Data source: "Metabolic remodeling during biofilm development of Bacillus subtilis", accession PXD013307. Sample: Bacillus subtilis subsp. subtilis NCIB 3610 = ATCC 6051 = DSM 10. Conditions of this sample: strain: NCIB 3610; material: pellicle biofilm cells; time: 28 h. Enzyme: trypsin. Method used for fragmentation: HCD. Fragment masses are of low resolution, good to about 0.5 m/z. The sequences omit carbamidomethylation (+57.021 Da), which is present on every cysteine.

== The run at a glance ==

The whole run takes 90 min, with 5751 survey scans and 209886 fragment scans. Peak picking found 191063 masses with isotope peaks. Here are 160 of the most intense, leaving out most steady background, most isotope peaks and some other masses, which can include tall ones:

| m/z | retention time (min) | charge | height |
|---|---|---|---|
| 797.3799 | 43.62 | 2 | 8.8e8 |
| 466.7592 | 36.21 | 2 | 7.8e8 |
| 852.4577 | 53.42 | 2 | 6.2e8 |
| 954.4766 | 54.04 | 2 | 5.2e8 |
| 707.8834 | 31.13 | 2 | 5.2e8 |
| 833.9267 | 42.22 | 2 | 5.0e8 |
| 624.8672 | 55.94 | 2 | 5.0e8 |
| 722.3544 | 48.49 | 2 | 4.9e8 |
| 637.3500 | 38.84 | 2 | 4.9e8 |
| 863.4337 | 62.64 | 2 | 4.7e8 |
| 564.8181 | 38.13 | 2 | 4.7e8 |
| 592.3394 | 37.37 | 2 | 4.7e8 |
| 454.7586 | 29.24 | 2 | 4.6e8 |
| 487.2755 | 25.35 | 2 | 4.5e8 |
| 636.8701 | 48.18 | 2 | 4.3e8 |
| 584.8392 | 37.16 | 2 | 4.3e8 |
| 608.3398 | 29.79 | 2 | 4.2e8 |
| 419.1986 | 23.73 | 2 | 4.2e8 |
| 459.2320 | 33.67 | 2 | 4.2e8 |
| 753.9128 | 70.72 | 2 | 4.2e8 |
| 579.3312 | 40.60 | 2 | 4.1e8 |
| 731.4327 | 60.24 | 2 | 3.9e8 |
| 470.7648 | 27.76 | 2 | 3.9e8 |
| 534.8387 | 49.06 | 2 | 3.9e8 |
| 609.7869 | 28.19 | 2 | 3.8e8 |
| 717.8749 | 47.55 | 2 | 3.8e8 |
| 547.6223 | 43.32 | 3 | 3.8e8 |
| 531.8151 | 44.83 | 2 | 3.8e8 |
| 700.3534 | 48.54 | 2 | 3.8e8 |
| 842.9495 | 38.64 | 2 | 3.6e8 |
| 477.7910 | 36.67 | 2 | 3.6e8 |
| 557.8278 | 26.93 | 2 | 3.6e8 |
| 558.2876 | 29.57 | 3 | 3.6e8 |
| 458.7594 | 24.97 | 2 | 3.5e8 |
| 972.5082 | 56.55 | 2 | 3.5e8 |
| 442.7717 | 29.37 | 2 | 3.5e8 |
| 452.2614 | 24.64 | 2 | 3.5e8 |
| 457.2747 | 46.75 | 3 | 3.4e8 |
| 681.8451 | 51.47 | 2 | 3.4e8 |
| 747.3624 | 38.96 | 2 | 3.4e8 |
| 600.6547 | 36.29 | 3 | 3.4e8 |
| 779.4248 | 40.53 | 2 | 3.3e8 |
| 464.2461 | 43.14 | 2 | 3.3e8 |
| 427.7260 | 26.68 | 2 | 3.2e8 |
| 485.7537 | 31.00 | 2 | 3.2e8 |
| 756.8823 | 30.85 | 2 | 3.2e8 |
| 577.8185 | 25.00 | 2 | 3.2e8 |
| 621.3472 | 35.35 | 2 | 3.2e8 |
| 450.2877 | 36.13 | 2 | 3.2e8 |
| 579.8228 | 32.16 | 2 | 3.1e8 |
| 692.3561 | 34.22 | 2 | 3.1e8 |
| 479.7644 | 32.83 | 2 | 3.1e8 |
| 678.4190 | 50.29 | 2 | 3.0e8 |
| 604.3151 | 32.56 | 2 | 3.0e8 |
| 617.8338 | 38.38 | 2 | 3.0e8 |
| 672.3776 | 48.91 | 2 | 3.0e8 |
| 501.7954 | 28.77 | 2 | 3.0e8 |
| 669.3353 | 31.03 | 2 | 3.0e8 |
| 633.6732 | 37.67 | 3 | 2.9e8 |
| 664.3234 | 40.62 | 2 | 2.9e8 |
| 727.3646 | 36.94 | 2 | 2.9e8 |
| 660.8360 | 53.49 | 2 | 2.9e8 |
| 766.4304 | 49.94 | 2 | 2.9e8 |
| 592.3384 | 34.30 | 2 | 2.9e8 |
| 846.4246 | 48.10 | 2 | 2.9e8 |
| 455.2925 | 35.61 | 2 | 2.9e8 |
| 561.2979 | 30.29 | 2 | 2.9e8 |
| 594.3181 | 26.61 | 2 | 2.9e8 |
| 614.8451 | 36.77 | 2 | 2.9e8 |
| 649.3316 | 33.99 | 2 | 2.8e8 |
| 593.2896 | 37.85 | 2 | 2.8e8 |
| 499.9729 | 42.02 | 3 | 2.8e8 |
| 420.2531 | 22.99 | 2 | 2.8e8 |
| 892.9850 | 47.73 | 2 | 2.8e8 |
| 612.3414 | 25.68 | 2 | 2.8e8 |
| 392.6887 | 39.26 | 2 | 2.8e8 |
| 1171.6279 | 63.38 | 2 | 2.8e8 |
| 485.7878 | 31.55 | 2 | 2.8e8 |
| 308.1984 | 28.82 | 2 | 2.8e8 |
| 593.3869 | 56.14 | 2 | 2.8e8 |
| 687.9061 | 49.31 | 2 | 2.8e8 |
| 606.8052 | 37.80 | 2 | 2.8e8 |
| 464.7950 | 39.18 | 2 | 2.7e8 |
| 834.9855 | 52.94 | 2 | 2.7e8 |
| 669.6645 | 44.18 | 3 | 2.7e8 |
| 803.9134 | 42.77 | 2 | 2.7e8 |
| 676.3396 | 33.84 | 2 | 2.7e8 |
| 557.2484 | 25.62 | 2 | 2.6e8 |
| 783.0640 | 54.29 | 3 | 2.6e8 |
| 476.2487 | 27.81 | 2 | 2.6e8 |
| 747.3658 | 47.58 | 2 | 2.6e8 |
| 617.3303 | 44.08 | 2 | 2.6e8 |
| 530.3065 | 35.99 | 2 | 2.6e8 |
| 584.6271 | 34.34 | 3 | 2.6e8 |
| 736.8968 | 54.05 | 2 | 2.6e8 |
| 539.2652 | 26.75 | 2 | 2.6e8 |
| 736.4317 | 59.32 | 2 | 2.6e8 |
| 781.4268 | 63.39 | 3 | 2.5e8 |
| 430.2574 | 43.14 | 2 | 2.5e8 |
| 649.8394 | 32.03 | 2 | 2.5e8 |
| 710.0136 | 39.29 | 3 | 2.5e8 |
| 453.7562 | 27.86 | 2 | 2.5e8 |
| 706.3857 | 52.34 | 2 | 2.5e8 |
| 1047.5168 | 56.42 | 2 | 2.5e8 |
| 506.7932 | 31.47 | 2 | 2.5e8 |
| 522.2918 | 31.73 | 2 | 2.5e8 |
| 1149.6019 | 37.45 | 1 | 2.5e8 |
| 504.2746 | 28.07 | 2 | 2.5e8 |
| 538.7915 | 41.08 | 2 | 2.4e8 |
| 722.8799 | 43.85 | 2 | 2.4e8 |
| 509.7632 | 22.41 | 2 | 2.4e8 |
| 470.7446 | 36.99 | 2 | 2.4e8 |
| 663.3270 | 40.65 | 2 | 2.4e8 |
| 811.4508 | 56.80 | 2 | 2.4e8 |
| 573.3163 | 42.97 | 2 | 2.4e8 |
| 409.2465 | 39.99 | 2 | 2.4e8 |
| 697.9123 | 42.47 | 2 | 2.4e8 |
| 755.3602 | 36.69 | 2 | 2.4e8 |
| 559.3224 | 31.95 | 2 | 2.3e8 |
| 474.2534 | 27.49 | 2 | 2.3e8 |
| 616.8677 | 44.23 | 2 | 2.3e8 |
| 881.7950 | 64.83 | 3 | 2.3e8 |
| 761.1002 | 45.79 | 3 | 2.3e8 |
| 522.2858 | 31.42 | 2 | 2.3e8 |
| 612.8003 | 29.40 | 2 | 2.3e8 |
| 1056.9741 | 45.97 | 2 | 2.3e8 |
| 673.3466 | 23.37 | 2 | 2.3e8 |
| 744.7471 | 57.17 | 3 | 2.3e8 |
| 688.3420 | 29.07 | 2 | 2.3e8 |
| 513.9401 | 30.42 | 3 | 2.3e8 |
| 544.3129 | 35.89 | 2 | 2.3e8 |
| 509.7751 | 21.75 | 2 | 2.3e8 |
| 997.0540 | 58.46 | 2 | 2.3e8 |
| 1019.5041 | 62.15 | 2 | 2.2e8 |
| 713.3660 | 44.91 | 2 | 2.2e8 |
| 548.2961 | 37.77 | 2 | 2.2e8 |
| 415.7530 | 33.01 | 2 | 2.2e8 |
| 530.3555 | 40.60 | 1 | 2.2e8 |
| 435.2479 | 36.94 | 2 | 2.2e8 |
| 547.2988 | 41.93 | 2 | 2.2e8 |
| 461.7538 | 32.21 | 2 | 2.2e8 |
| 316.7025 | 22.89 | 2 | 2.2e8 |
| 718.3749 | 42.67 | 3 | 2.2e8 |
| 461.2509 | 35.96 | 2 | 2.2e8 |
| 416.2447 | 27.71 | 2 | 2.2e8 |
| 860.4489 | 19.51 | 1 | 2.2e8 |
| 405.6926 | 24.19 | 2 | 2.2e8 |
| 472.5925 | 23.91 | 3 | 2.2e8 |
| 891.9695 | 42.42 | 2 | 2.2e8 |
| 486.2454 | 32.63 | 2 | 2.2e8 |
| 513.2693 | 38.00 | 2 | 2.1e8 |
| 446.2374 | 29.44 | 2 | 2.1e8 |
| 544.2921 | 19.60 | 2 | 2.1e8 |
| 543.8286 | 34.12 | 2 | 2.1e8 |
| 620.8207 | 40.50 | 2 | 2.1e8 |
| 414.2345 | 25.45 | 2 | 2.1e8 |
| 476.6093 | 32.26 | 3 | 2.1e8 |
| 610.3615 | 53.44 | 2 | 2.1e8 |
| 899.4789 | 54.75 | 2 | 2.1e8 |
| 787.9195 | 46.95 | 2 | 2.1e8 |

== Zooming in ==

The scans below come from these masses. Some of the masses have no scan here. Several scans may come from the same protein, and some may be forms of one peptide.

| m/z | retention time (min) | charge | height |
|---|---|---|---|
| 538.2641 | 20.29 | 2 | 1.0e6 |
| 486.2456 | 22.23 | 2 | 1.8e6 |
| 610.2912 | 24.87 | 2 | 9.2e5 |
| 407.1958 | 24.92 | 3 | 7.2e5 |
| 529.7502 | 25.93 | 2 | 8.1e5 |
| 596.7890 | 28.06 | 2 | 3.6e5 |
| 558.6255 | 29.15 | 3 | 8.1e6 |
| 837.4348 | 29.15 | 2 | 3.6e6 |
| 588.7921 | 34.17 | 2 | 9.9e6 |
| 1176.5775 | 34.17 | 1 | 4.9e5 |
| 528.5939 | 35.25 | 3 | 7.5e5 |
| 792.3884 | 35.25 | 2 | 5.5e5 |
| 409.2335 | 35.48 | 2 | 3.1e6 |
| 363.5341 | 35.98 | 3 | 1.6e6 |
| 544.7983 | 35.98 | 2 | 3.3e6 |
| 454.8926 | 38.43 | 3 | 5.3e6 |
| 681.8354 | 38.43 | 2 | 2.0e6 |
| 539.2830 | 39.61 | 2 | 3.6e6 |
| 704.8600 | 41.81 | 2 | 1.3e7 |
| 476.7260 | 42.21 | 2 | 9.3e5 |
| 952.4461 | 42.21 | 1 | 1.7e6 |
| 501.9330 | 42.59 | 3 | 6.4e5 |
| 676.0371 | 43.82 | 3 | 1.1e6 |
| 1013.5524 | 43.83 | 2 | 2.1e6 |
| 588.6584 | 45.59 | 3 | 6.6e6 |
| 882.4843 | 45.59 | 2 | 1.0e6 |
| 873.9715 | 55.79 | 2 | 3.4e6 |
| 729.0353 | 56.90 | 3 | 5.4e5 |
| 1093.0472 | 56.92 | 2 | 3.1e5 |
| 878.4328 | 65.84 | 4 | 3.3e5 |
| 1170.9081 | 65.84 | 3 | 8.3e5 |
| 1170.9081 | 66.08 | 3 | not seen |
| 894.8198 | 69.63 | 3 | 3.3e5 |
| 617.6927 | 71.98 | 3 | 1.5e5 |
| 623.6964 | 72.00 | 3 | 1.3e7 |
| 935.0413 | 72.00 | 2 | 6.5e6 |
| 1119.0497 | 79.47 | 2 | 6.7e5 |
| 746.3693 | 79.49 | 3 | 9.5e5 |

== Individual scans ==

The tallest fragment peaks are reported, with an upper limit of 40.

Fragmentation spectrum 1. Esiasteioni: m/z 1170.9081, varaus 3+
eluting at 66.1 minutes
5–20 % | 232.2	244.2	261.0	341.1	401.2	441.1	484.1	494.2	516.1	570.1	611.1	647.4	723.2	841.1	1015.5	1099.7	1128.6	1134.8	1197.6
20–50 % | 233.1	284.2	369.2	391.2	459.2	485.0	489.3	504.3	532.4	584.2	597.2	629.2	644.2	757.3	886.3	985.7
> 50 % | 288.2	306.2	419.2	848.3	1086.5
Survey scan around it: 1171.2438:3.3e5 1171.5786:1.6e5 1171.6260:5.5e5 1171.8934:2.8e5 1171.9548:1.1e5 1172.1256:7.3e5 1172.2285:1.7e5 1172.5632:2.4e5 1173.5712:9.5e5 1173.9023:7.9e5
Peptide call: TLGPEMWEALDGNIHTFVAGAGSGGTFAGTASFLK
Reliability: toss-up, 60%
Not ruled out: another sequence or form (toss-up, 40%)
Fragment ions: 494.2 y4 | 723.2 y7 | 369.2 b4 | 629.2 b6 | 1015.5 b9 | 1128.6 b10 | 611.1 b6-H2O | 1197.6 b24-H2O++ | 341.1 a4 | 1099.7 y33+++ or y11 | 1134.8 y24++ or b22++

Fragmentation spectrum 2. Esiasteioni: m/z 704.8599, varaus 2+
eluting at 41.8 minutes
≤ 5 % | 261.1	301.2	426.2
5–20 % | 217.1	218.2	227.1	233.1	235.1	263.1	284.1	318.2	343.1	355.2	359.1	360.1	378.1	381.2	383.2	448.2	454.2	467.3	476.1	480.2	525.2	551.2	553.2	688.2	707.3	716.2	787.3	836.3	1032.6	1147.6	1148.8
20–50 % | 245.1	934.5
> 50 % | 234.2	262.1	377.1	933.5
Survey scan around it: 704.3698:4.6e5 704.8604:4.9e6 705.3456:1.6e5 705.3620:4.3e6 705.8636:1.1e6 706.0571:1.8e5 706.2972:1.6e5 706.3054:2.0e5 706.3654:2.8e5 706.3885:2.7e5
Peptide call: NFDVPEGVAVYAK
Reliability: near certain, 99%
Not ruled out: none in contention
Fragment ions: 381.2 y3 | 480.2 y4 | 551.2 y5 | 707.3 y7 | 836.3 y8 | 933.5 y9 | 467.3 y9++ | 1032.6 y10 | 1147.6 y11 | 262.1 b2 | 377.1 b3 | 476.1 b4 | 245.1 b2-NH3 | 359.1 b3-H2O | 360.1 b3-NH3 | 234.2 a2 | 448.2 a4 | 378.1 b3 iso1 | 934.5 y9 iso1 | 1148.8 y11 iso1

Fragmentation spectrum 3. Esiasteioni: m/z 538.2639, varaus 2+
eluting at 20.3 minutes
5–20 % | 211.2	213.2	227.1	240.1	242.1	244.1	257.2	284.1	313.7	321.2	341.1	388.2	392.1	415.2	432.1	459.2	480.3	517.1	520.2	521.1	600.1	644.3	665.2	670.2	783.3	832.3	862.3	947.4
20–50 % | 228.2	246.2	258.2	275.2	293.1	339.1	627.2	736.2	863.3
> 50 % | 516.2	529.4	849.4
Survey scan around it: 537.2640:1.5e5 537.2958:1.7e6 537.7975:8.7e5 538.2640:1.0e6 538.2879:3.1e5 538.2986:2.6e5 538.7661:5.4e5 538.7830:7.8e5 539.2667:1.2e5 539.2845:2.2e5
Peptide call: QDGMQGAIQK
Reliability: near certain, 99%
Not ruled out: none in contention
Fragment ions: 275.2 y2 | 388.2 y3 | 459.2 y4 | 516.2 y5 | 644.3 y6 | 832.3 y8 | 947.4 y9 | 244.1 b2 | 432.1 b4 | 257.2 y2-H2O | 258.2 y2-NH3 | 627.2 y6-NH3 | 313.7 y6-H2O++ | 227.1 b2-NH3 | 284.1 b3-NH3 | 415.2 b4-NH3 | 600.1 b6-NH3 | 670.2 b7-H2O | 783.3 b8-H2O | 529.4 precursor-H2O++ | 517.1 y5 iso1

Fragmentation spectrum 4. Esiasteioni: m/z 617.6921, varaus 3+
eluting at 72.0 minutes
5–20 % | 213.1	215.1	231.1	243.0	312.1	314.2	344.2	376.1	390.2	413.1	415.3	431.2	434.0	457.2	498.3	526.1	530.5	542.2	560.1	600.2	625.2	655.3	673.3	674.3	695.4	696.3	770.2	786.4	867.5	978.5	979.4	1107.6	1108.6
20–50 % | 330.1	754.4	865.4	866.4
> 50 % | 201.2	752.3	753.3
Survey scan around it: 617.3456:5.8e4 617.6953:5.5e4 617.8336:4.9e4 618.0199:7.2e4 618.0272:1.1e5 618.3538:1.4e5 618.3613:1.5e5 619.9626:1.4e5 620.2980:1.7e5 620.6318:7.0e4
Peptide call: TVITDITELIGNT(-18.01)PLLR
Reliability: very likely, 85%
Not ruled out: another sequence or form (long shot, 15%)
Fragment ions: 498.3 y4 | 695.4 y6 | 752.3 y7 | 865.4 y8 | 978.5 y9 | 1107.6 y10 | 201.2 b2 | 314.2 b3 | 415.3 b4 | 866.4 y16-H2O++ | 625.2 b6-H2O

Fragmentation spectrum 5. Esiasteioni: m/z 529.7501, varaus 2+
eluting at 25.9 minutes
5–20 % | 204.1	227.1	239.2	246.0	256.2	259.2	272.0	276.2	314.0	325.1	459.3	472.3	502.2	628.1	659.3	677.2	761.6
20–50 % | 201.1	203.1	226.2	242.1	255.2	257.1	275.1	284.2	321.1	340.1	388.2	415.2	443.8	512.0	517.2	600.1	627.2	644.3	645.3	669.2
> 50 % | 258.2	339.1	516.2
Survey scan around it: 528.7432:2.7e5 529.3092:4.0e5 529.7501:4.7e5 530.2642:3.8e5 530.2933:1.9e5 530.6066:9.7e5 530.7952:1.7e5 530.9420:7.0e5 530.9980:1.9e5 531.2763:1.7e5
Against scan 3, this peptide measures about 17.03 Da lighter. Recurring here: scan 3's y2, y3, y4, y5 and y6.
Peptide call: (-17.03)-QDGMQGAIQK
Reliability: near certain, 99%
Not ruled out: none in contention
Fragment ions: 275.1 y2 | 388.2 y3 | 459.3 y4 | 516.2 y5 | 644.3 y6 | 284.2 b3 | 600.1 b6 | 257.1 y2-H2O | 517.2 y5 iso1

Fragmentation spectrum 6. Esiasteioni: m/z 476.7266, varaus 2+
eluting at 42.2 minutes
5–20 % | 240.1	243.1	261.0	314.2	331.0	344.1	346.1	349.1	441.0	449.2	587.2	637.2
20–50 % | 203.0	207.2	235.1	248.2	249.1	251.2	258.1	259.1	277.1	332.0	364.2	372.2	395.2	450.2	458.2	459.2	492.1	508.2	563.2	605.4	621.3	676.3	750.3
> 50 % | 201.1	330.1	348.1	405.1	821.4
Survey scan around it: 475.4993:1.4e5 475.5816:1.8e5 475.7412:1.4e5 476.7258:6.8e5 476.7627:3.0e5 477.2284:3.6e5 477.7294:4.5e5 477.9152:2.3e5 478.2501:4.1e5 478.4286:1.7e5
Peptide call: LSFEQPTM
Reliability: near certain, 98%
Not ruled out: none in contention
Fragment ions: 251.2 y2 | 201.1 b2 | 458.2 y4-H2O | 330.1 b3-H2O or y3-H2O | 348.1 y3 or b3 | 459.2 b4-H2O or y4-NH3 | 587.2 b5-H2O or y5-H2O | 605.4 y5 or b5

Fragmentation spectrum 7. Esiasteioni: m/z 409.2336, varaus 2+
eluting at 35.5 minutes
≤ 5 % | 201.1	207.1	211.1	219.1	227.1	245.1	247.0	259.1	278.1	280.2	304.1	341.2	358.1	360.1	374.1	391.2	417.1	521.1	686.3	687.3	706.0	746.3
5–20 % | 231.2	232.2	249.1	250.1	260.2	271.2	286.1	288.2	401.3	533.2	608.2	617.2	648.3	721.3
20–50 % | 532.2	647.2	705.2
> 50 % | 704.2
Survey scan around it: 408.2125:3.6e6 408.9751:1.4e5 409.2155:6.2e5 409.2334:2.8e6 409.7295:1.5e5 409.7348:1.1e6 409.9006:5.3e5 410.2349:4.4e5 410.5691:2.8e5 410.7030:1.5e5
Peptide call: LGDMLIR
Reliability: very likely, 90%
Not ruled out: IGDMLIR (long shot, 5%)
Mass alone cannot separate the I and L versions.
Fragment ions (best match): 288.2 y2 | 401.3 y3 | 532.2 y4 | 647.2 y5 | 704.2 y6 | 286.1 b3 | 417.1 b4 | 271.2 y2-NH3 | 686.3 y6-H2O | 533.2 y4 iso1 | 648.3 y5 iso1 | 705.2 y6 iso1

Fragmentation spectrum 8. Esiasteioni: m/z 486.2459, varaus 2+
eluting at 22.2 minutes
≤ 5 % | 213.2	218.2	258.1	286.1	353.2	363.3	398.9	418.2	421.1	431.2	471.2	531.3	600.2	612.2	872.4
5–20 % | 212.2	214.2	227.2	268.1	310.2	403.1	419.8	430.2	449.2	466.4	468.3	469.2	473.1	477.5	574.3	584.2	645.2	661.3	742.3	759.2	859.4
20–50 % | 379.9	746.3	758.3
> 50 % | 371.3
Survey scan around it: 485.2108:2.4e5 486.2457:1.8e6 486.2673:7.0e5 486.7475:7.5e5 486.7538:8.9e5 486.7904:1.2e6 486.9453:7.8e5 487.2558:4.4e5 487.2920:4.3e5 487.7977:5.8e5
Peptide call: VNPSTYYK
Reliability: near certain, 99%
Not ruled out: none in contention
Fragment ions: 310.2 y2 | 473.1 y3 | 574.3 y4 | 661.3 y5 | 758.3 y6 | 379.9 y6++ | 872.4 y7 | 214.2 b2 | 645.2 b6-NH3 | 759.2 y6 iso1

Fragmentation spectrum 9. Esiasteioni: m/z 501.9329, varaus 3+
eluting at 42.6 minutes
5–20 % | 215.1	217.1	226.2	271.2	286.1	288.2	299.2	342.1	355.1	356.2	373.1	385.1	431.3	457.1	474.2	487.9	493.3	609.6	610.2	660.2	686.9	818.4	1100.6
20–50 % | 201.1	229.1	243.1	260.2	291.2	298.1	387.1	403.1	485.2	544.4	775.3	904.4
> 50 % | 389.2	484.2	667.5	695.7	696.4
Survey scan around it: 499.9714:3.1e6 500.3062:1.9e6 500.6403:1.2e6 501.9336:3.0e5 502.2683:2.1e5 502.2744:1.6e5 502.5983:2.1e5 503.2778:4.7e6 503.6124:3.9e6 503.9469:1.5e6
Peptide call: LGDMLIRDALDSGK
Reliability: near certain, 99%
Not ruled out: none in contention
Fragment ions: 291.2 y3 | 260.2 y5++ | 431.3 y8++ | 288.2 y8+++ | 487.9 y9++ | 544.4 y10++ | 610.2 y11++ | 667.5 y12++ | 695.7 y13++ | 286.1 b3 | 493.3 b9++ | 686.9 y13-H2O++ | 484.2 b9-H2O++ | 389.2 y4-NH3 or a4

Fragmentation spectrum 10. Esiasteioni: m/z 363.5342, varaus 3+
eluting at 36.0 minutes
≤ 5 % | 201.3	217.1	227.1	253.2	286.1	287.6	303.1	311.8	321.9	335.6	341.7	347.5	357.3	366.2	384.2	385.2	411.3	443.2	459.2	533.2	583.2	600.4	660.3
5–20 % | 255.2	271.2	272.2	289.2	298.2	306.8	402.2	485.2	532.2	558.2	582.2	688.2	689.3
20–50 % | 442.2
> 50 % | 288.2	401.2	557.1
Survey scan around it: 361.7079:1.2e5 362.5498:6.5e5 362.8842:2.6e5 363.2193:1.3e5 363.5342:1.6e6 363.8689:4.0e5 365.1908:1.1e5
Against scan 7, the neutral mass is about 271.13 Da heavier. Recurring here: that scan's y2, y3 and y4. Shifted by that mass: that scan's b3 to 557.1 (b5 here), b4 to 688.2 (b6 here).
Peptide call: DRLGDMLIR
Reliability: near certain, 99%
Not ruled out: none in contention
Fragment ions: 288.2 y2 | 401.2 y3 | 532.2 y4 | 272.2 b2 | 385.2 b3 | 442.2 b4 | 557.1 b5 | 688.2 b6 | 271.2 y2-NH3 | 384.2 y3-NH3 | 255.2 b2-NH3 | 402.2 y3 iso1 | 443.2 b4 iso1 | 533.2 y4 iso1 | 558.2 b5 iso1 | 689.3 b6 iso1

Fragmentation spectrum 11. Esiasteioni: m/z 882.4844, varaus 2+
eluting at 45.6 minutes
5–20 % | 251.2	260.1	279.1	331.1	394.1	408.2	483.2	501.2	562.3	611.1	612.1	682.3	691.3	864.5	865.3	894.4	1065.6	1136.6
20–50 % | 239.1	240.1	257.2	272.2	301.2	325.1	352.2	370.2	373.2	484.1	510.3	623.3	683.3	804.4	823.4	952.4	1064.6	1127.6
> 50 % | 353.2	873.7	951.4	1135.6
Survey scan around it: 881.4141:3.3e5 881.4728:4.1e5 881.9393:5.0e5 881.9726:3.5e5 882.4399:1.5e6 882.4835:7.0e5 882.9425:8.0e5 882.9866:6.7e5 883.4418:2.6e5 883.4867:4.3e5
Peptide call: QQIMQALGASIIHTPR
Reliability: near certain, 99%
Not ruled out: none in contention
Fragment ions: 272.2 y2 | 373.2 y3 | 510.3 y4 | 623.3 y5 | 823.4 y7 | 894.4 y8 | 951.4 y9 | 1064.6 y10 | 1135.6 y11 | 257.2 b2 | 370.2 b3 | 501.2 b4 | 239.1 b2-H2O | 240.1 b2-NH3 | 352.2 b3-H2O | 353.2 b3-NH3 | 483.2 b4-H2O | 484.1 b4-NH3 | 612.1 b5-NH3 | 682.3 b6-H2O | 683.3 b6-NH3 | 873.7 precursor-H2O++ | 952.4 y9 iso1 | 1065.6 y10 iso1 | 1136.6 y11 iso1

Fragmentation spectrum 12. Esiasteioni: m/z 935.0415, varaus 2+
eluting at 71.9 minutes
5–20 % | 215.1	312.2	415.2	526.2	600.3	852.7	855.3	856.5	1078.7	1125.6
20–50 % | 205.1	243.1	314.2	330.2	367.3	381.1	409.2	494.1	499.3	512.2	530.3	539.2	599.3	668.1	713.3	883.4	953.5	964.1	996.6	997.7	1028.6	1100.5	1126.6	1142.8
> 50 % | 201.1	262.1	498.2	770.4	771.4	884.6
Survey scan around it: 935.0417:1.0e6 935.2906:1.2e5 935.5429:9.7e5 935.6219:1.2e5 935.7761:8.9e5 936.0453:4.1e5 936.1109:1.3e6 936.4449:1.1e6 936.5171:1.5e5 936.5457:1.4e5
Relative to scan 4, this peptide measures about 18.01 Da heavier. Shared peaks include scan 4's b2, b3, b4 and y4. Shifted by that mass: scan 4's y6 to 713.3, y7 to 770.4, y8 to 883.4, y9 to 996.6, y10 to 1125.6.
Peptide call: TVITDITELIGNTPLLR
Reliability: near certain, 99%
Not ruled out: none in contention
Fragment ions: 498.2 y4 | 599.3 y5 | 713.3 y6 | 770.4 y7 | 883.4 y8 | 996.6 y9 | 1125.6 y10 | 884.6 y16++ | 201.1 b2 | 314.2 b3 | 415.2 b4 | 530.3 b5 | 512.2 b5-H2O | 855.3 b8-H2O

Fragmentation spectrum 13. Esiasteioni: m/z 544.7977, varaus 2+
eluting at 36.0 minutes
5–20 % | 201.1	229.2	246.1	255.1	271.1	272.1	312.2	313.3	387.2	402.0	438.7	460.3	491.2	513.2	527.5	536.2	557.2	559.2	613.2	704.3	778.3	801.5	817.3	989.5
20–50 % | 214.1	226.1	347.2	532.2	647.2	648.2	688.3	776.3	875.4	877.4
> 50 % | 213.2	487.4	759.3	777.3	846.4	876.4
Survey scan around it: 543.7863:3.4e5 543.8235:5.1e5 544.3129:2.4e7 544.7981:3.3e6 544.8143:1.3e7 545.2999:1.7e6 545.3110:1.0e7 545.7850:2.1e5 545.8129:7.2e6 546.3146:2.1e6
Same neutral mass as scan 10, in a different charge state and at about the same time. Recurring here: that scan's b5, b6 and y4.
Peptide call: DRLGDMLIR
Reliability: near certain, 99%
Not ruled out: none in contention
Fragment ions: 532.2 y4 | 647.2 y5 | 704.3 y6 | 817.3 y7 | 487.4 y8++ | 557.2 b5 | 688.3 b6 | 271.1 y2-NH3 | 255.1 b2-NH3

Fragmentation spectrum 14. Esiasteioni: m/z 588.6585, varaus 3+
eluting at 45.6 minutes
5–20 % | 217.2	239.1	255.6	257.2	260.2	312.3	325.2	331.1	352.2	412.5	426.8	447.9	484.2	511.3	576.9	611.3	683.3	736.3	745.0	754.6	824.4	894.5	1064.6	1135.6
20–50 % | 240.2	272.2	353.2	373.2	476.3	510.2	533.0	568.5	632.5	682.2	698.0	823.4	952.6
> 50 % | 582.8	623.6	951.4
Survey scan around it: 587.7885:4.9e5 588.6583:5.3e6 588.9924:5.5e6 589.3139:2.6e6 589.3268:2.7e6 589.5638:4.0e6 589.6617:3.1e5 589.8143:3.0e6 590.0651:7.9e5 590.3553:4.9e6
The same neutral mass as scan 11, in a different charge state and at about the same time. Recurring here: scan 11's y2, y3, y4, y7, y8, y9, y10 and y11.
Peptide call: QQIMQALGASIIHTPR
Reliability: near certain, 99%
Not ruled out: none in contention
Fragment ions: 272.2 y2 | 373.2 y3 | 510.2 y4 | 255.6 y4++ | 736.3 y6 | 823.4 y7 | 412.5 y7++ | 894.5 y8 | 447.9 y8++ | 951.4 y9 | 476.3 y9++ | 1064.6 y10 | 533.0 y10++ | 1135.6 y11 | 568.5 y11++ | 632.5 y12++ | 698.0 y13++ | 754.6 y14++ | 257.2 b2 | 239.1 b2-H2O | 240.2 b2-NH3 | 352.2 b3-H2O | 353.2 b3-NH3 | 484.2 b4-NH3 | 611.3 b5-H2O | 682.2 b6-H2O | 426.8 b8-H2O++ | 623.6 y5 or y12-H2O++ | 582.8 precursor-H2O+++ | 511.3 y4 iso1 | 824.4 y7 iso1 | 952.6 y9 iso1

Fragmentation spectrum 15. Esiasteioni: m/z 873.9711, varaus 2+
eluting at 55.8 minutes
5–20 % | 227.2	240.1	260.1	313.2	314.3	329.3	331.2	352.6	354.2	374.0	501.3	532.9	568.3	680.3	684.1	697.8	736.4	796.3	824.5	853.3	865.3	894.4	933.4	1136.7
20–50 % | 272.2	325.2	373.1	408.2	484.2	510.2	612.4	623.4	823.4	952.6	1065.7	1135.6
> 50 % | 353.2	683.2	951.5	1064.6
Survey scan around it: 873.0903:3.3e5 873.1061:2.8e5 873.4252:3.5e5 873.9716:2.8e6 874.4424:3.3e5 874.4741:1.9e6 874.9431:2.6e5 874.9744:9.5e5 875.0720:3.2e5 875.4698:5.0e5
Against scan 14, this peptide measures about 17.03 Da lighter. Recurring here: that scan's y7, y8, y9, y10, y10++, y11, y11++ and y13++. Shifted by that mass: scan 14's b2 to 240.1.
Peptide call: (-17.03)-QQIMQALGASIIHTPR
Reliability: near certain, 99%
Not ruled out: none in contention
Fragment ions: 272.2 y2 | 373.1 y3 | 510.2 y4 | 623.4 y5 | 736.4 y6 | 823.4 y7 | 894.4 y8 | 951.5 y9 | 1064.6 y10 | 532.9 y10++ | 1135.6 y11 | 568.3 y11++ | 697.8 y13++ | 240.1 b2 | 353.2 b3 | 484.2 b4 | 612.4 b5 | 683.2 b6 | 796.3 b7 | 853.3 b8 | 933.4 y9-H2O | 325.2 a3 | 865.3 precursor-H2O++ | 354.2 b3 iso1 | 374.0 y3 iso1 | 684.1 b6 iso1 | 824.5 y7 iso1 | 952.6 y9 iso1 | 1065.7 y10 iso1 | 1136.7 y11 iso1

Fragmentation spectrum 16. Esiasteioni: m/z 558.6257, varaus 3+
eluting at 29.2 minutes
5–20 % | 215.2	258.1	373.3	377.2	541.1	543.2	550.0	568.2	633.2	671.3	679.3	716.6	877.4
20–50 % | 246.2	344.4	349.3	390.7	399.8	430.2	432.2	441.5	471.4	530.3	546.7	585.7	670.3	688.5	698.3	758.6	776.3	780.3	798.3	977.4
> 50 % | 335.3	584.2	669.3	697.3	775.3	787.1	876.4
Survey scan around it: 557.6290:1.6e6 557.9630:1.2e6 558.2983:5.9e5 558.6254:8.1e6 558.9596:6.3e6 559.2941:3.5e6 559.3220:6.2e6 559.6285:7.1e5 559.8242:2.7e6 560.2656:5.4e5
Peptide call: TGDRPGITTSQQWVK
Reliability: near certain, 99%
Not ruled out: none in contention
Fragment ions: 246.2 y2 | 432.2 y3 | 688.5 y5 | 775.3 y6 | 876.4 y7 | 977.4 y8 | 758.6 y13++ | 787.1 y14++ | 430.2 b4 | 584.2 b6 | 697.3 b7 | 349.3 b7++ | 798.3 b8 | 399.8 b8++ | 543.2 y4-NH3 | 780.3 b8-H2O | 390.7 b8-H2O++ | 698.3 b7 iso1 | 776.3 y6 iso1 | 877.4 y7 iso1

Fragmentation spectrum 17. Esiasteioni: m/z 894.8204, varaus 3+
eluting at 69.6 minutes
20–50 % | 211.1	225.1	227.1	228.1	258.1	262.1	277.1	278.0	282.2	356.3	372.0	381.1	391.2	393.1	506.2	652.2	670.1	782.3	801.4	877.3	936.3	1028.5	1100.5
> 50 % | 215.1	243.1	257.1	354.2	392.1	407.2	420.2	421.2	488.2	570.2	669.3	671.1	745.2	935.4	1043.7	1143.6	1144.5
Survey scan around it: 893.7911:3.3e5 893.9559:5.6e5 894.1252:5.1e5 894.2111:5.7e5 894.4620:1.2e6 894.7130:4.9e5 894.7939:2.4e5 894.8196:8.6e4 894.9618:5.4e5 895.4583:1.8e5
Peptide call: ELELLDTPGILWPKFEDELVGLR
Reliability: likely, 80%
Not ruled out: another sequence or form (long shot, 20%)
Fragment ions: 801.4 y7 | 652.2 y11++ | 745.2 y12++ | 935.4 y16++ | 243.1 b2 | 372.0 b3 | 877.3 b15++ | 215.1 a2

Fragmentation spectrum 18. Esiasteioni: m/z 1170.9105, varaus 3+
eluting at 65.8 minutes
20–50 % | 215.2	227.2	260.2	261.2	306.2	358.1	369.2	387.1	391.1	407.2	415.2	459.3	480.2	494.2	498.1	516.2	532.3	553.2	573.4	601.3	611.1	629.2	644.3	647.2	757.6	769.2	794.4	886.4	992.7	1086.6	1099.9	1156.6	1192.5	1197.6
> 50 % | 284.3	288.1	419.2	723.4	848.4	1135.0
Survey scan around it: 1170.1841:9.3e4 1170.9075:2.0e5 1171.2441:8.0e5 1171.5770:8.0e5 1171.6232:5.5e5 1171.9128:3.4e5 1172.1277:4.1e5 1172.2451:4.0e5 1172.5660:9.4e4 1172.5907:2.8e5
Peptide call: TLGPEMWEALDGNIHTFVAGAGSGGTFAGTASFLK
Reliability: very likely, 90%
Not ruled out: none in contention
Fragment ions: 260.2 y2 | 407.2 y3 | 494.2 y4 | 723.4 y7 | 794.4 y8 | 1156.6 y12 | 992.7 y21++ | 1192.5 y25++ | 215.2 b2 | 369.2 b4 | 498.1 b5 | 629.2 b6 | 480.2 b5-H2O | 1197.6 b24-H2O++ | 1135.0 b22++ or y24++

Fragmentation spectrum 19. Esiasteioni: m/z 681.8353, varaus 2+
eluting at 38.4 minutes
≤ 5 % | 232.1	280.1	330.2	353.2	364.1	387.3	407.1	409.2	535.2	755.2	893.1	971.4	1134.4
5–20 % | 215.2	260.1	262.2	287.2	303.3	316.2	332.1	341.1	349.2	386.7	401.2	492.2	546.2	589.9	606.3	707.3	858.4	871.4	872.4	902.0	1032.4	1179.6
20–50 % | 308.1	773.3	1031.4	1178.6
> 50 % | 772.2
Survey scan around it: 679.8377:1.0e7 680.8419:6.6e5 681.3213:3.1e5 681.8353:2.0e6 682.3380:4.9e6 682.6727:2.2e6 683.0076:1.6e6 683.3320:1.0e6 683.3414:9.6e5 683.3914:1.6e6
Peptide call: AIFCVPEHFSR
Reliability: near certain, 99%
Not ruled out: none in contention
Fragment ions: 262.2 y2 | 409.2 y3 | 546.2 y4 | 772.2 y6 | 386.7 y6++ | 871.4 y7 | 1031.4 y8 | 1178.6 y9 | 589.9 y9++ | 332.1 b3 | 492.2 b4 | 755.2 y6-NH3 | 773.3 y6 iso1 | 872.4 y7 iso1 | 1032.4 y8 iso1 | 1179.6 y9 iso1

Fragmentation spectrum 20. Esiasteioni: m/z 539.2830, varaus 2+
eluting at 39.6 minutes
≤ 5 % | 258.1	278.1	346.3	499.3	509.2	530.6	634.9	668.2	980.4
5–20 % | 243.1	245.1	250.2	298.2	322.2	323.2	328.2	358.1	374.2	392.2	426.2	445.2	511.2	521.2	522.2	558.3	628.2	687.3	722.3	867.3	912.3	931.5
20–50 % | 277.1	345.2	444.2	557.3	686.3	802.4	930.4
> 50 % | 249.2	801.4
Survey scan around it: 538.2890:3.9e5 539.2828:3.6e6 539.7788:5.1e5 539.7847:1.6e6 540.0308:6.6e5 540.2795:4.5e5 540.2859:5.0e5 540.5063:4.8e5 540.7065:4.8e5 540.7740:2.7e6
Peptide call: FEDELVGLR
Reliability: near certain, 99%
Not ruled out: none in contention
Fragment ions: 345.2 y3 | 444.2 y4 | 557.3 y5 | 686.3 y6 | 801.4 y7 | 930.4 y8 | 277.1 b2 | 392.2 b3 | 521.2 b4 | 328.2 y3-NH3 | 426.2 y4-H2O | 374.2 b3-H2O | 249.2 a2 | 445.2 y4 iso1 | 558.3 y5 iso1 | 687.3 y6 iso1 | 802.4 y7 iso1 | 931.5 y8 iso1

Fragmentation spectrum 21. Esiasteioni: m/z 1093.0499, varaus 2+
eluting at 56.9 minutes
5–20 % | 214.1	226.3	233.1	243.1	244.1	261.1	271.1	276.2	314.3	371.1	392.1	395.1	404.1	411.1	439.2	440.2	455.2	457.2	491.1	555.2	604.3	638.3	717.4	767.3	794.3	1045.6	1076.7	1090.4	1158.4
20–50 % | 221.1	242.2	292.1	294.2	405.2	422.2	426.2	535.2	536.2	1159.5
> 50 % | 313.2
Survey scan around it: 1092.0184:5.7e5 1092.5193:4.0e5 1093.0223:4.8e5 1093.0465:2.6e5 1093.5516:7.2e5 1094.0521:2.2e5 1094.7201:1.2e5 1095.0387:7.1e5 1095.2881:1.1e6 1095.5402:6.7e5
Peptide call: AIQLETEIENSYCVLQFK
Reliability: very likely, 90%
Not ruled out: none in contention
Fragment ions: 294.2 y2 | 422.2 y3 | 535.2 y4 | 794.3 y6 | 1158.4 y9 | 313.2 b3 | 426.2 b4 | 555.2 b5 | 276.2 y2-H2O | 404.1 y3-H2O | 405.2 y3-NH3 | 638.3 b6-H2O | 767.3 b7-H2O | 536.2 y4 iso1

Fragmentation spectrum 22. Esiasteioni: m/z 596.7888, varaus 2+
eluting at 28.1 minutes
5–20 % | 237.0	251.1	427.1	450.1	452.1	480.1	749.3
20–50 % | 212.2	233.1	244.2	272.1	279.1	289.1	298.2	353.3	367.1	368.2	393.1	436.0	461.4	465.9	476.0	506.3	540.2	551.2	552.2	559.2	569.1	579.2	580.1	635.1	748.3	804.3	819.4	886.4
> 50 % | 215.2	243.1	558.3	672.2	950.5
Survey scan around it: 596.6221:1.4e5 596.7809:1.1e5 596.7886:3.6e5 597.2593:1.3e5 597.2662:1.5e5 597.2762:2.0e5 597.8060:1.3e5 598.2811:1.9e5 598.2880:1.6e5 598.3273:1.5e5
Peptide call: LEMM(+15.99)NPGGSIK
Reliability: very likely, 95%
Not ruled out: none in contention
Fragment ions: 461.4 y5 | 558.3 y6 | 672.2 y7 | 819.4 y8 | 950.5 y9 | 476.0 y9++ | 243.1 b2 | 635.1 b5 | 215.2 a2 | 540.2 y10++ or y6-H2O | 559.2 y6 iso1

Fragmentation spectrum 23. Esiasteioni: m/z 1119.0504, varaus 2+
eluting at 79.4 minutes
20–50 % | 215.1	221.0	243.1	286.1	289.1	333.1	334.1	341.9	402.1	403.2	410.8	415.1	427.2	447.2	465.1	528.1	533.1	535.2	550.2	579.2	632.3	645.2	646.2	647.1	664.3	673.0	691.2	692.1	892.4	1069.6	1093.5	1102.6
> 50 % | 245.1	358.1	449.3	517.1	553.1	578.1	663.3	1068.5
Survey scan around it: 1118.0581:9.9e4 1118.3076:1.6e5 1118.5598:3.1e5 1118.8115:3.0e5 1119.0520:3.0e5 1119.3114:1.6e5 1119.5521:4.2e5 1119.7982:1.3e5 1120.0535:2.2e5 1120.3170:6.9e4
Peptide call: YGLDEIPEDIAELFDAIGEK
Reliability: very likely, 90%
Not ruled out: none in contention
Fragment ions: 333.1 y3 | 517.1 y5 | 632.3 y6 | 892.4 y8 | 221.0 b2 | 449.3 b4 | 578.1 b5 | 691.2 b6 | 550.2 a5 | 663.3 a6 | 579.2 b5 iso1

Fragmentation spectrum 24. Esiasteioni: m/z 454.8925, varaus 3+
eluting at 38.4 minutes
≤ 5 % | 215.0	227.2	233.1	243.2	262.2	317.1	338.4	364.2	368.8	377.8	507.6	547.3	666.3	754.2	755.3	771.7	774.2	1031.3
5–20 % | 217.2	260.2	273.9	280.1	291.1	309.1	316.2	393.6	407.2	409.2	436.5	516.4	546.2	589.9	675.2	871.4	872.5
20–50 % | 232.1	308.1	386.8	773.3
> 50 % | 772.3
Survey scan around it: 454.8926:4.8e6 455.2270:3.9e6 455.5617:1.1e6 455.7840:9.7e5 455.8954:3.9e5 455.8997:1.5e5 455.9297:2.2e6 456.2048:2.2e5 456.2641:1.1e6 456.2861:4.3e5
The same neutral mass as scan 19, in a different charge state and at about the same time. The peaks in common include that scan's y2, y4, y6, y6++, y7, y8 and y9++.
Peptide call: AIFCVPEHFSR
Reliability: near certain, 99%
Not ruled out: none in contention
Fragment ions: 262.2 y2 | 546.2 y4 | 675.2 y5 | 772.3 y6 | 386.8 y6++ | 871.4 y7 | 436.5 y7++ | 1031.3 y8 | 516.4 y8++ | 589.9 y9++ | 755.3 y6-NH3 | 547.3 y4 iso1 | 773.3 y6 iso1 | 872.5 y7 iso1

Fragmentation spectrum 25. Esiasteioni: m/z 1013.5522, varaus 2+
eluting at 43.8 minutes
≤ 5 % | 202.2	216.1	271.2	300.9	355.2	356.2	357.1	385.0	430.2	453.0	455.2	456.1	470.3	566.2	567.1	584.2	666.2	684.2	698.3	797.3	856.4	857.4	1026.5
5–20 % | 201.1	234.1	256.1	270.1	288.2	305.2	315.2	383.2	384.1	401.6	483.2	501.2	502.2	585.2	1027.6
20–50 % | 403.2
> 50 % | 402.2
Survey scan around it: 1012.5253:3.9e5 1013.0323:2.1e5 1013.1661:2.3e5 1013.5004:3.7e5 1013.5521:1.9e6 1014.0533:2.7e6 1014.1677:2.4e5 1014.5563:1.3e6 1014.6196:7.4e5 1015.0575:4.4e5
Peptide call: SLSINSVNGQGLNQIVPASK
Reliability: very likely, 90%
Not ruled out: none in contention
Fragment ions: 234.1 y2 | 305.2 y3 | 402.2 y4 | 501.2 y5 | 856.4 y8 | 1026.5 y10 | 201.1 b2 | 288.2 b3 | 216.1 y2-H2O | 483.2 y5-H2O | 270.1 b3-H2O | 383.2 b4-H2O | 584.2 b6-H2O | 585.2 b6-NH3 | 797.3 b8-H2O | 384.1 y4-H2O or b4-NH3 | 403.2 y4 iso1 | 502.2 y5 iso1

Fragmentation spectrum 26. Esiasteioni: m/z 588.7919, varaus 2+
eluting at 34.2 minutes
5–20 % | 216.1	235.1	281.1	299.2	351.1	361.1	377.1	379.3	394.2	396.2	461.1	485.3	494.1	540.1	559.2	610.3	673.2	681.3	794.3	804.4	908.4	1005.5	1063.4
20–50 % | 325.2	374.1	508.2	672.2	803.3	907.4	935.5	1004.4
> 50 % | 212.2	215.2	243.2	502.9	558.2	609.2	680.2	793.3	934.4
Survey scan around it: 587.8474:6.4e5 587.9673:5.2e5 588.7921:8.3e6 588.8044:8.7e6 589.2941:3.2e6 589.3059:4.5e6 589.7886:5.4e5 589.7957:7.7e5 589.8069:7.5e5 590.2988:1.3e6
Compared with scan 22, this peptide measures about 15.99 Da lighter. Recurring here: that scan's b2, y5, y6 and y7. Moved by the same mass: scan 22's y8 to 803.3, y9 to 934.4.
Peptide call: LEMMNPGGSIK
Reliability: near certain, 99%
Not ruled out: none in contention
Fragment ions: 461.1 y5 | 558.2 y6 | 672.2 y7 | 803.3 y8 | 934.4 y9 | 1063.4 y10 | 243.2 b2 | 374.1 b3 | 215.2 a2 | 559.2 y6 iso1 | 673.2 y7 iso1 | 804.4 y8 iso1 | 935.5 y9 iso1

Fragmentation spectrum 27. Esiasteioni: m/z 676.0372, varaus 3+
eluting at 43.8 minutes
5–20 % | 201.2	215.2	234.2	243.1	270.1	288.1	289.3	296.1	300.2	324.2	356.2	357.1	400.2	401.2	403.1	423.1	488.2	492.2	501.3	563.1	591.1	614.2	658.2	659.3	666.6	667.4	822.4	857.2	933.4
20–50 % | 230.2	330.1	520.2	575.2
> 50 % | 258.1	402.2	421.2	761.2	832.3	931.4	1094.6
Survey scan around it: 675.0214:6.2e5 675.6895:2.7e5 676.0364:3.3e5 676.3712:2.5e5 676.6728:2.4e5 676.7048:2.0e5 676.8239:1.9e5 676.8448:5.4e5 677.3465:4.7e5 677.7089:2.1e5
Same neutral mass as scan 25, at another charge and at about the same time. The peaks in common include that scan's b2, b3, y2, y4 and y5.
Peptide call: SLSINSVNGQGLNQIVPASK
Reliability: very likely, 90%
Not ruled out: none in contention
Fragment ions: 234.2 y2 | 402.2 y4 | 501.3 y5 | 614.2 y6 | 201.2 b2 | 288.1 b3 | 258.1 b5++ | 270.1 b3-H2O | 520.2 b11-H2O++ | 931.4 b19-H2O++ | 403.1 y4 iso1

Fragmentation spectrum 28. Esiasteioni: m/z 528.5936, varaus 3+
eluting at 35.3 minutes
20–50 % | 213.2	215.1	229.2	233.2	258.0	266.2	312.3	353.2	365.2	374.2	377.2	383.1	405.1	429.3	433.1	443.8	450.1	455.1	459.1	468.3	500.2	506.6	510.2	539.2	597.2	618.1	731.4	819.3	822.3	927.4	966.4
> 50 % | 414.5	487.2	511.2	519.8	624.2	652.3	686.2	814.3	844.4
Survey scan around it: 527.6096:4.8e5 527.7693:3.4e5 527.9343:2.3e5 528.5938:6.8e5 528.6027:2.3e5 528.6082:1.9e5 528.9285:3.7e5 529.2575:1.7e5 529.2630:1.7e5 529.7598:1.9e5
Peptide call: RGCLMSGGLINYDK
Reliability: near certain, 99%
Not ruled out: none in contention
Fragment ions: 213.2 y3++ | 539.2 y4 | 652.3 y5 | 383.1 y6++ | 822.3 y7 | 966.4 y9 | 686.2 y12++ | 374.2 b3 | 487.2 b4 | 618.1 b5 | 353.2 b6++ | 819.3 b8 | 597.2 y11-NH3++ or y11-H2O++

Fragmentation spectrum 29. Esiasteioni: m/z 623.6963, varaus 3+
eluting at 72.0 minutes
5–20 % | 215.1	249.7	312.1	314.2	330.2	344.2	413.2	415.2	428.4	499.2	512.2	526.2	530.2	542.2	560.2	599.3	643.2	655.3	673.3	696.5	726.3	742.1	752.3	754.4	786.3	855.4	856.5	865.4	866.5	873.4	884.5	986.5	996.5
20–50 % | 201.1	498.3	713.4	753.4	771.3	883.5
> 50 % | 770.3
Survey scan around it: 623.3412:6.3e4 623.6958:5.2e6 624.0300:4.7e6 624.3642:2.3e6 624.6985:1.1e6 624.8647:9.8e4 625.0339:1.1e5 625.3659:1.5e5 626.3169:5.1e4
The same neutral mass as scan 12, in a different charge state and at about the same time. The peaks in common include scan 12's b4, b5, y4, y5, y6, y7, y8 and y9.
Peptide call: TVITDITELIGNTPLLR
Reliability: near certain, 99%
Not ruled out: none in contention
Fragment ions: 498.3 y4 | 249.7 y4++ | 599.3 y5 | 713.4 y6 | 770.3 y7 | 883.5 y8 | 996.5 y9 | 314.2 b3 | 415.2 b4 | 530.2 b5 | 643.2 b6 | 873.4 b8 | 986.5 b9 | 752.3 y7-H2O | 753.4 y7-NH3 | 865.4 y8-H2O | 866.5 y8-NH3 | 512.2 b5-H2O | 855.4 b8-H2O | 428.4 b8-H2O++ | 201.1 b2 or y3++ | 499.2 y4 iso1 | 754.4 y7-NH3 iso1 | 771.3 y7 iso1 | 856.5 b8-H2O iso1

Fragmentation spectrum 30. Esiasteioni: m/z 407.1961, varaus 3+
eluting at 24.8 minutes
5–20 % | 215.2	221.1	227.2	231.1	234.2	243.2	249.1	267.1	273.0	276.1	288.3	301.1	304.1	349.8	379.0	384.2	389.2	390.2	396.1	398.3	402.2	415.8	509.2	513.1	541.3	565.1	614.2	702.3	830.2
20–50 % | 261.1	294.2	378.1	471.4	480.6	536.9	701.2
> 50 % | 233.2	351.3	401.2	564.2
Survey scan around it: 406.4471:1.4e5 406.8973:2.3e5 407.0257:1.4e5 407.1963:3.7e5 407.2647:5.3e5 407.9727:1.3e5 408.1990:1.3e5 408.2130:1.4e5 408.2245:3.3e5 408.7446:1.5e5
Peptide call: FLEEHYPER
Reliability: near certain, 99%
Not ruled out: none in contention
Fragment ions: 304.1 y2 | 401.2 y3 | 564.2 y4 | 701.2 y5 | 351.3 y5++ | 830.2 y6 | 415.8 y6++ | 480.6 y7++ | 536.9 y8++ | 261.1 b2 | 471.4 y7-H2O++ | 233.2 a2 | 402.2 y3 iso1 | 565.1 y4 iso1 | 702.3 y5 iso1

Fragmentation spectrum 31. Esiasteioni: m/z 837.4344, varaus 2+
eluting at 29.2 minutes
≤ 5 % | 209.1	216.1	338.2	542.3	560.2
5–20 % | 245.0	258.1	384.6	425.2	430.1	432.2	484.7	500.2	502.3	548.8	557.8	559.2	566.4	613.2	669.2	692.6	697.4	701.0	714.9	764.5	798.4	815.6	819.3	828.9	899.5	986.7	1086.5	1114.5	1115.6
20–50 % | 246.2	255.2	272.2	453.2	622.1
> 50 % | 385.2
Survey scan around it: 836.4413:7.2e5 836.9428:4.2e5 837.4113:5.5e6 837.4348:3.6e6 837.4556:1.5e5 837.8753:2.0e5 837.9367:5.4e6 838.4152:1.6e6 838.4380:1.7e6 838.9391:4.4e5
The same neutral mass as scan 16, in a different charge state and at about the same time. The peaks in common include that scan's b4, b7, b8, y2 and y3.
Peptide call: TGDRPGITTSQQWVK
Reliability: near certain, 99%
Not ruled out: none in contention
Fragment ions: 246.2 y2 | 432.2 y3 | 701.0 y12++ | 430.1 b4 | 697.4 b7 | 798.4 b8 | 899.5 b9 | 1114.5 b11 | 557.8 b11++ | 714.9 b13++ | 764.5 b14++ | 542.3 y4-H2O | 566.4 b6-H2O | 1086.5 a11 | 1115.6 b11 iso1

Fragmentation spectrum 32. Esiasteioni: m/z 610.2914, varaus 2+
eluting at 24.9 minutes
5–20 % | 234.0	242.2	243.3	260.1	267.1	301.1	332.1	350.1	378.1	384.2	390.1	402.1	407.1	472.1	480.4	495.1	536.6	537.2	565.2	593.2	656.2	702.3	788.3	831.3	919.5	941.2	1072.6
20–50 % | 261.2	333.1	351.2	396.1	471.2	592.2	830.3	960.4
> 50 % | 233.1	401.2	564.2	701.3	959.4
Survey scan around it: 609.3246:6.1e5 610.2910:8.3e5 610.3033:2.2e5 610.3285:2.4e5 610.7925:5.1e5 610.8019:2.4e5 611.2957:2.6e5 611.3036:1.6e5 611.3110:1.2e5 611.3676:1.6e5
Same neutral mass as scan 30, in a different charge state and at about the same time. Recurring here: scan 30's b2, y3, y4, y5, y5++, y6, y7++ and y8++.
Peptide call: FLEEHYPER
Reliability: near certain, 99%
Not ruled out: none in contention
Fragment ions: 401.2 y3 | 564.2 y4 | 701.3 y5 | 351.2 y5++ | 830.3 y6 | 959.4 y7 | 480.4 y7++ | 1072.6 y8 | 537.2 y8++ | 261.2 b2 | 390.1 b3 | 656.2 b5 | 384.2 y3-NH3 | 233.1 a2 | 402.1 y3 iso1 | 565.2 y4 iso1 | 702.3 y5 iso1 | 831.3 y6 iso1 | 960.4 y7 iso1

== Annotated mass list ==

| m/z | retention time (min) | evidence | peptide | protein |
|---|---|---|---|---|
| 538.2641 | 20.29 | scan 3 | QDGMQGAIQK | mccA |
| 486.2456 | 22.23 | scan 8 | VNPSTYYK | mccA |
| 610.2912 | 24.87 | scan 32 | FLEEHYPER | rbgA |
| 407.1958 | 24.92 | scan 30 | FLEEHYPER | rbgA |
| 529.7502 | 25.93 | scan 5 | (-17.03)-QDGMQGAIQK | mccA |
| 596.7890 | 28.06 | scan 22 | LEMM(+15.99)NPGGSIK | mccA |
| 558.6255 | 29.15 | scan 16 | TGDRPGITTSQQWVK | rbgA |
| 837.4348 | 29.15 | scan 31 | TGDRPGITTSQQWVK | rbgA |
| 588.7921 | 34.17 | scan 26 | LEMMNPGGSIK | mccA |
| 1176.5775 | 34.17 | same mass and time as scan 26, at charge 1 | LEMMNPGGSIK | mccA |
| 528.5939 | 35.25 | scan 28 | RGCLMSGGLINYDK | rbgA |
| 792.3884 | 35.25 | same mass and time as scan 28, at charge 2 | RGCLMSGGLINYDK | rbgA |
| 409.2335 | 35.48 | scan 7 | LGDMLIR | mccA (or a close relative) |
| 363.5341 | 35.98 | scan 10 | DRLGDMLIR | mccA |
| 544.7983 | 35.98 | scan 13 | DRLGDMLIR | mccA |
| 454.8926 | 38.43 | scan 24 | AIFCVPEHFSR | mccA |
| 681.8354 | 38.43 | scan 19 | AIFCVPEHFSR | mccA |
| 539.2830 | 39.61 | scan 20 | FEDELVGLR | rbgA |
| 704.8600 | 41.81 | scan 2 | NFDVPEGVAVYAK | mccA |
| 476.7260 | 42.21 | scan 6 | LSFEQPTM | rbgA |
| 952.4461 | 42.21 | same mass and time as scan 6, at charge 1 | LSFEQPTM | rbgA |
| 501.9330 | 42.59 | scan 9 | LGDMLIRDALDSGK | mccA |
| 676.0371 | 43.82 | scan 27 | SLSINSVNGQGLNQIVPASK | rbgA |
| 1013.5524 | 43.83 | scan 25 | SLSINSVNGQGLNQIVPASK | rbgA |
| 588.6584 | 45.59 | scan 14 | QQIMQALGASIIHTPR | mccA |
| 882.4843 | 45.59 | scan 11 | QQIMQALGASIIHTPR | mccA |
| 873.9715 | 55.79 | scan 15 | (-17.03)-QQIMQALGASIIHTPR | mccA |
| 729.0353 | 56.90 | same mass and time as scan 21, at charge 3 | AIQLETEIENSYCVLQFK | mccA |
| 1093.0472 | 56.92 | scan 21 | AIQLETEIENSYCVLQFK | mccA |
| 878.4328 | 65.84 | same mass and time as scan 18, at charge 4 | TLGPEMWEALDGNIHTFVAGAGSGGTFAGTASFLK | mccA |
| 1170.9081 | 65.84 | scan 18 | TLGPEMWEALDGNIHTFVAGAGSGGTFAGTASFLK | mccA |
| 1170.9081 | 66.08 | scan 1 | TLGPEMWEALDGNIHTFVAGAGSGGTFAGTASFLK (uncertain) | mccA, if the peptide is right |
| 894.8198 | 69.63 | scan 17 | ELELLDTPGILWPKFEDELVGLR (uncertain) | rbgA, if the peptide is right |
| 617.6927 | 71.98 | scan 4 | TVITDITELIGNT(-18.01)PLLR | mccA |
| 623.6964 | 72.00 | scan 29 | TVITDITELIGNTPLLR | mccA |
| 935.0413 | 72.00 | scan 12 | TVITDITELIGNTPLLR | mccA |
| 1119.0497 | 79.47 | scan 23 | YGLDEIPEDIAELFDAIGEK | rbgA |
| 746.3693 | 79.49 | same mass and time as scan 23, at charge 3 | YGLDEIPEDIAELFDAIGEK | rbgA |

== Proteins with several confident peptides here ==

- Scans 2, 3, 4, 5, 7, 8, 9, 10, 11, 12, 13, 14, 15, 18, 19, 21, 22, 24, 26 and 29: 12 peptides of O-acetylserine dependent cystathionine beta-synthase (mccA, O05393). These scans cover residues 2-18, 21-60, 90-100, 103-146 and 149-191 of its 307 residues. 1 of the peptides could also come from a close relative. Scan 1 may belong here too.
- Scans 6, 16, 20, 23, 25, 27, 28, 30, 31 and 32: 7 peptides of Ribosome biogenesis GTPase A (rbgA, O31743). These scans cover residues 82-101, 148-162, 180-188, 212-220, 225-258 and 275-282 of its 282 residues. Scan 17 may belong here too.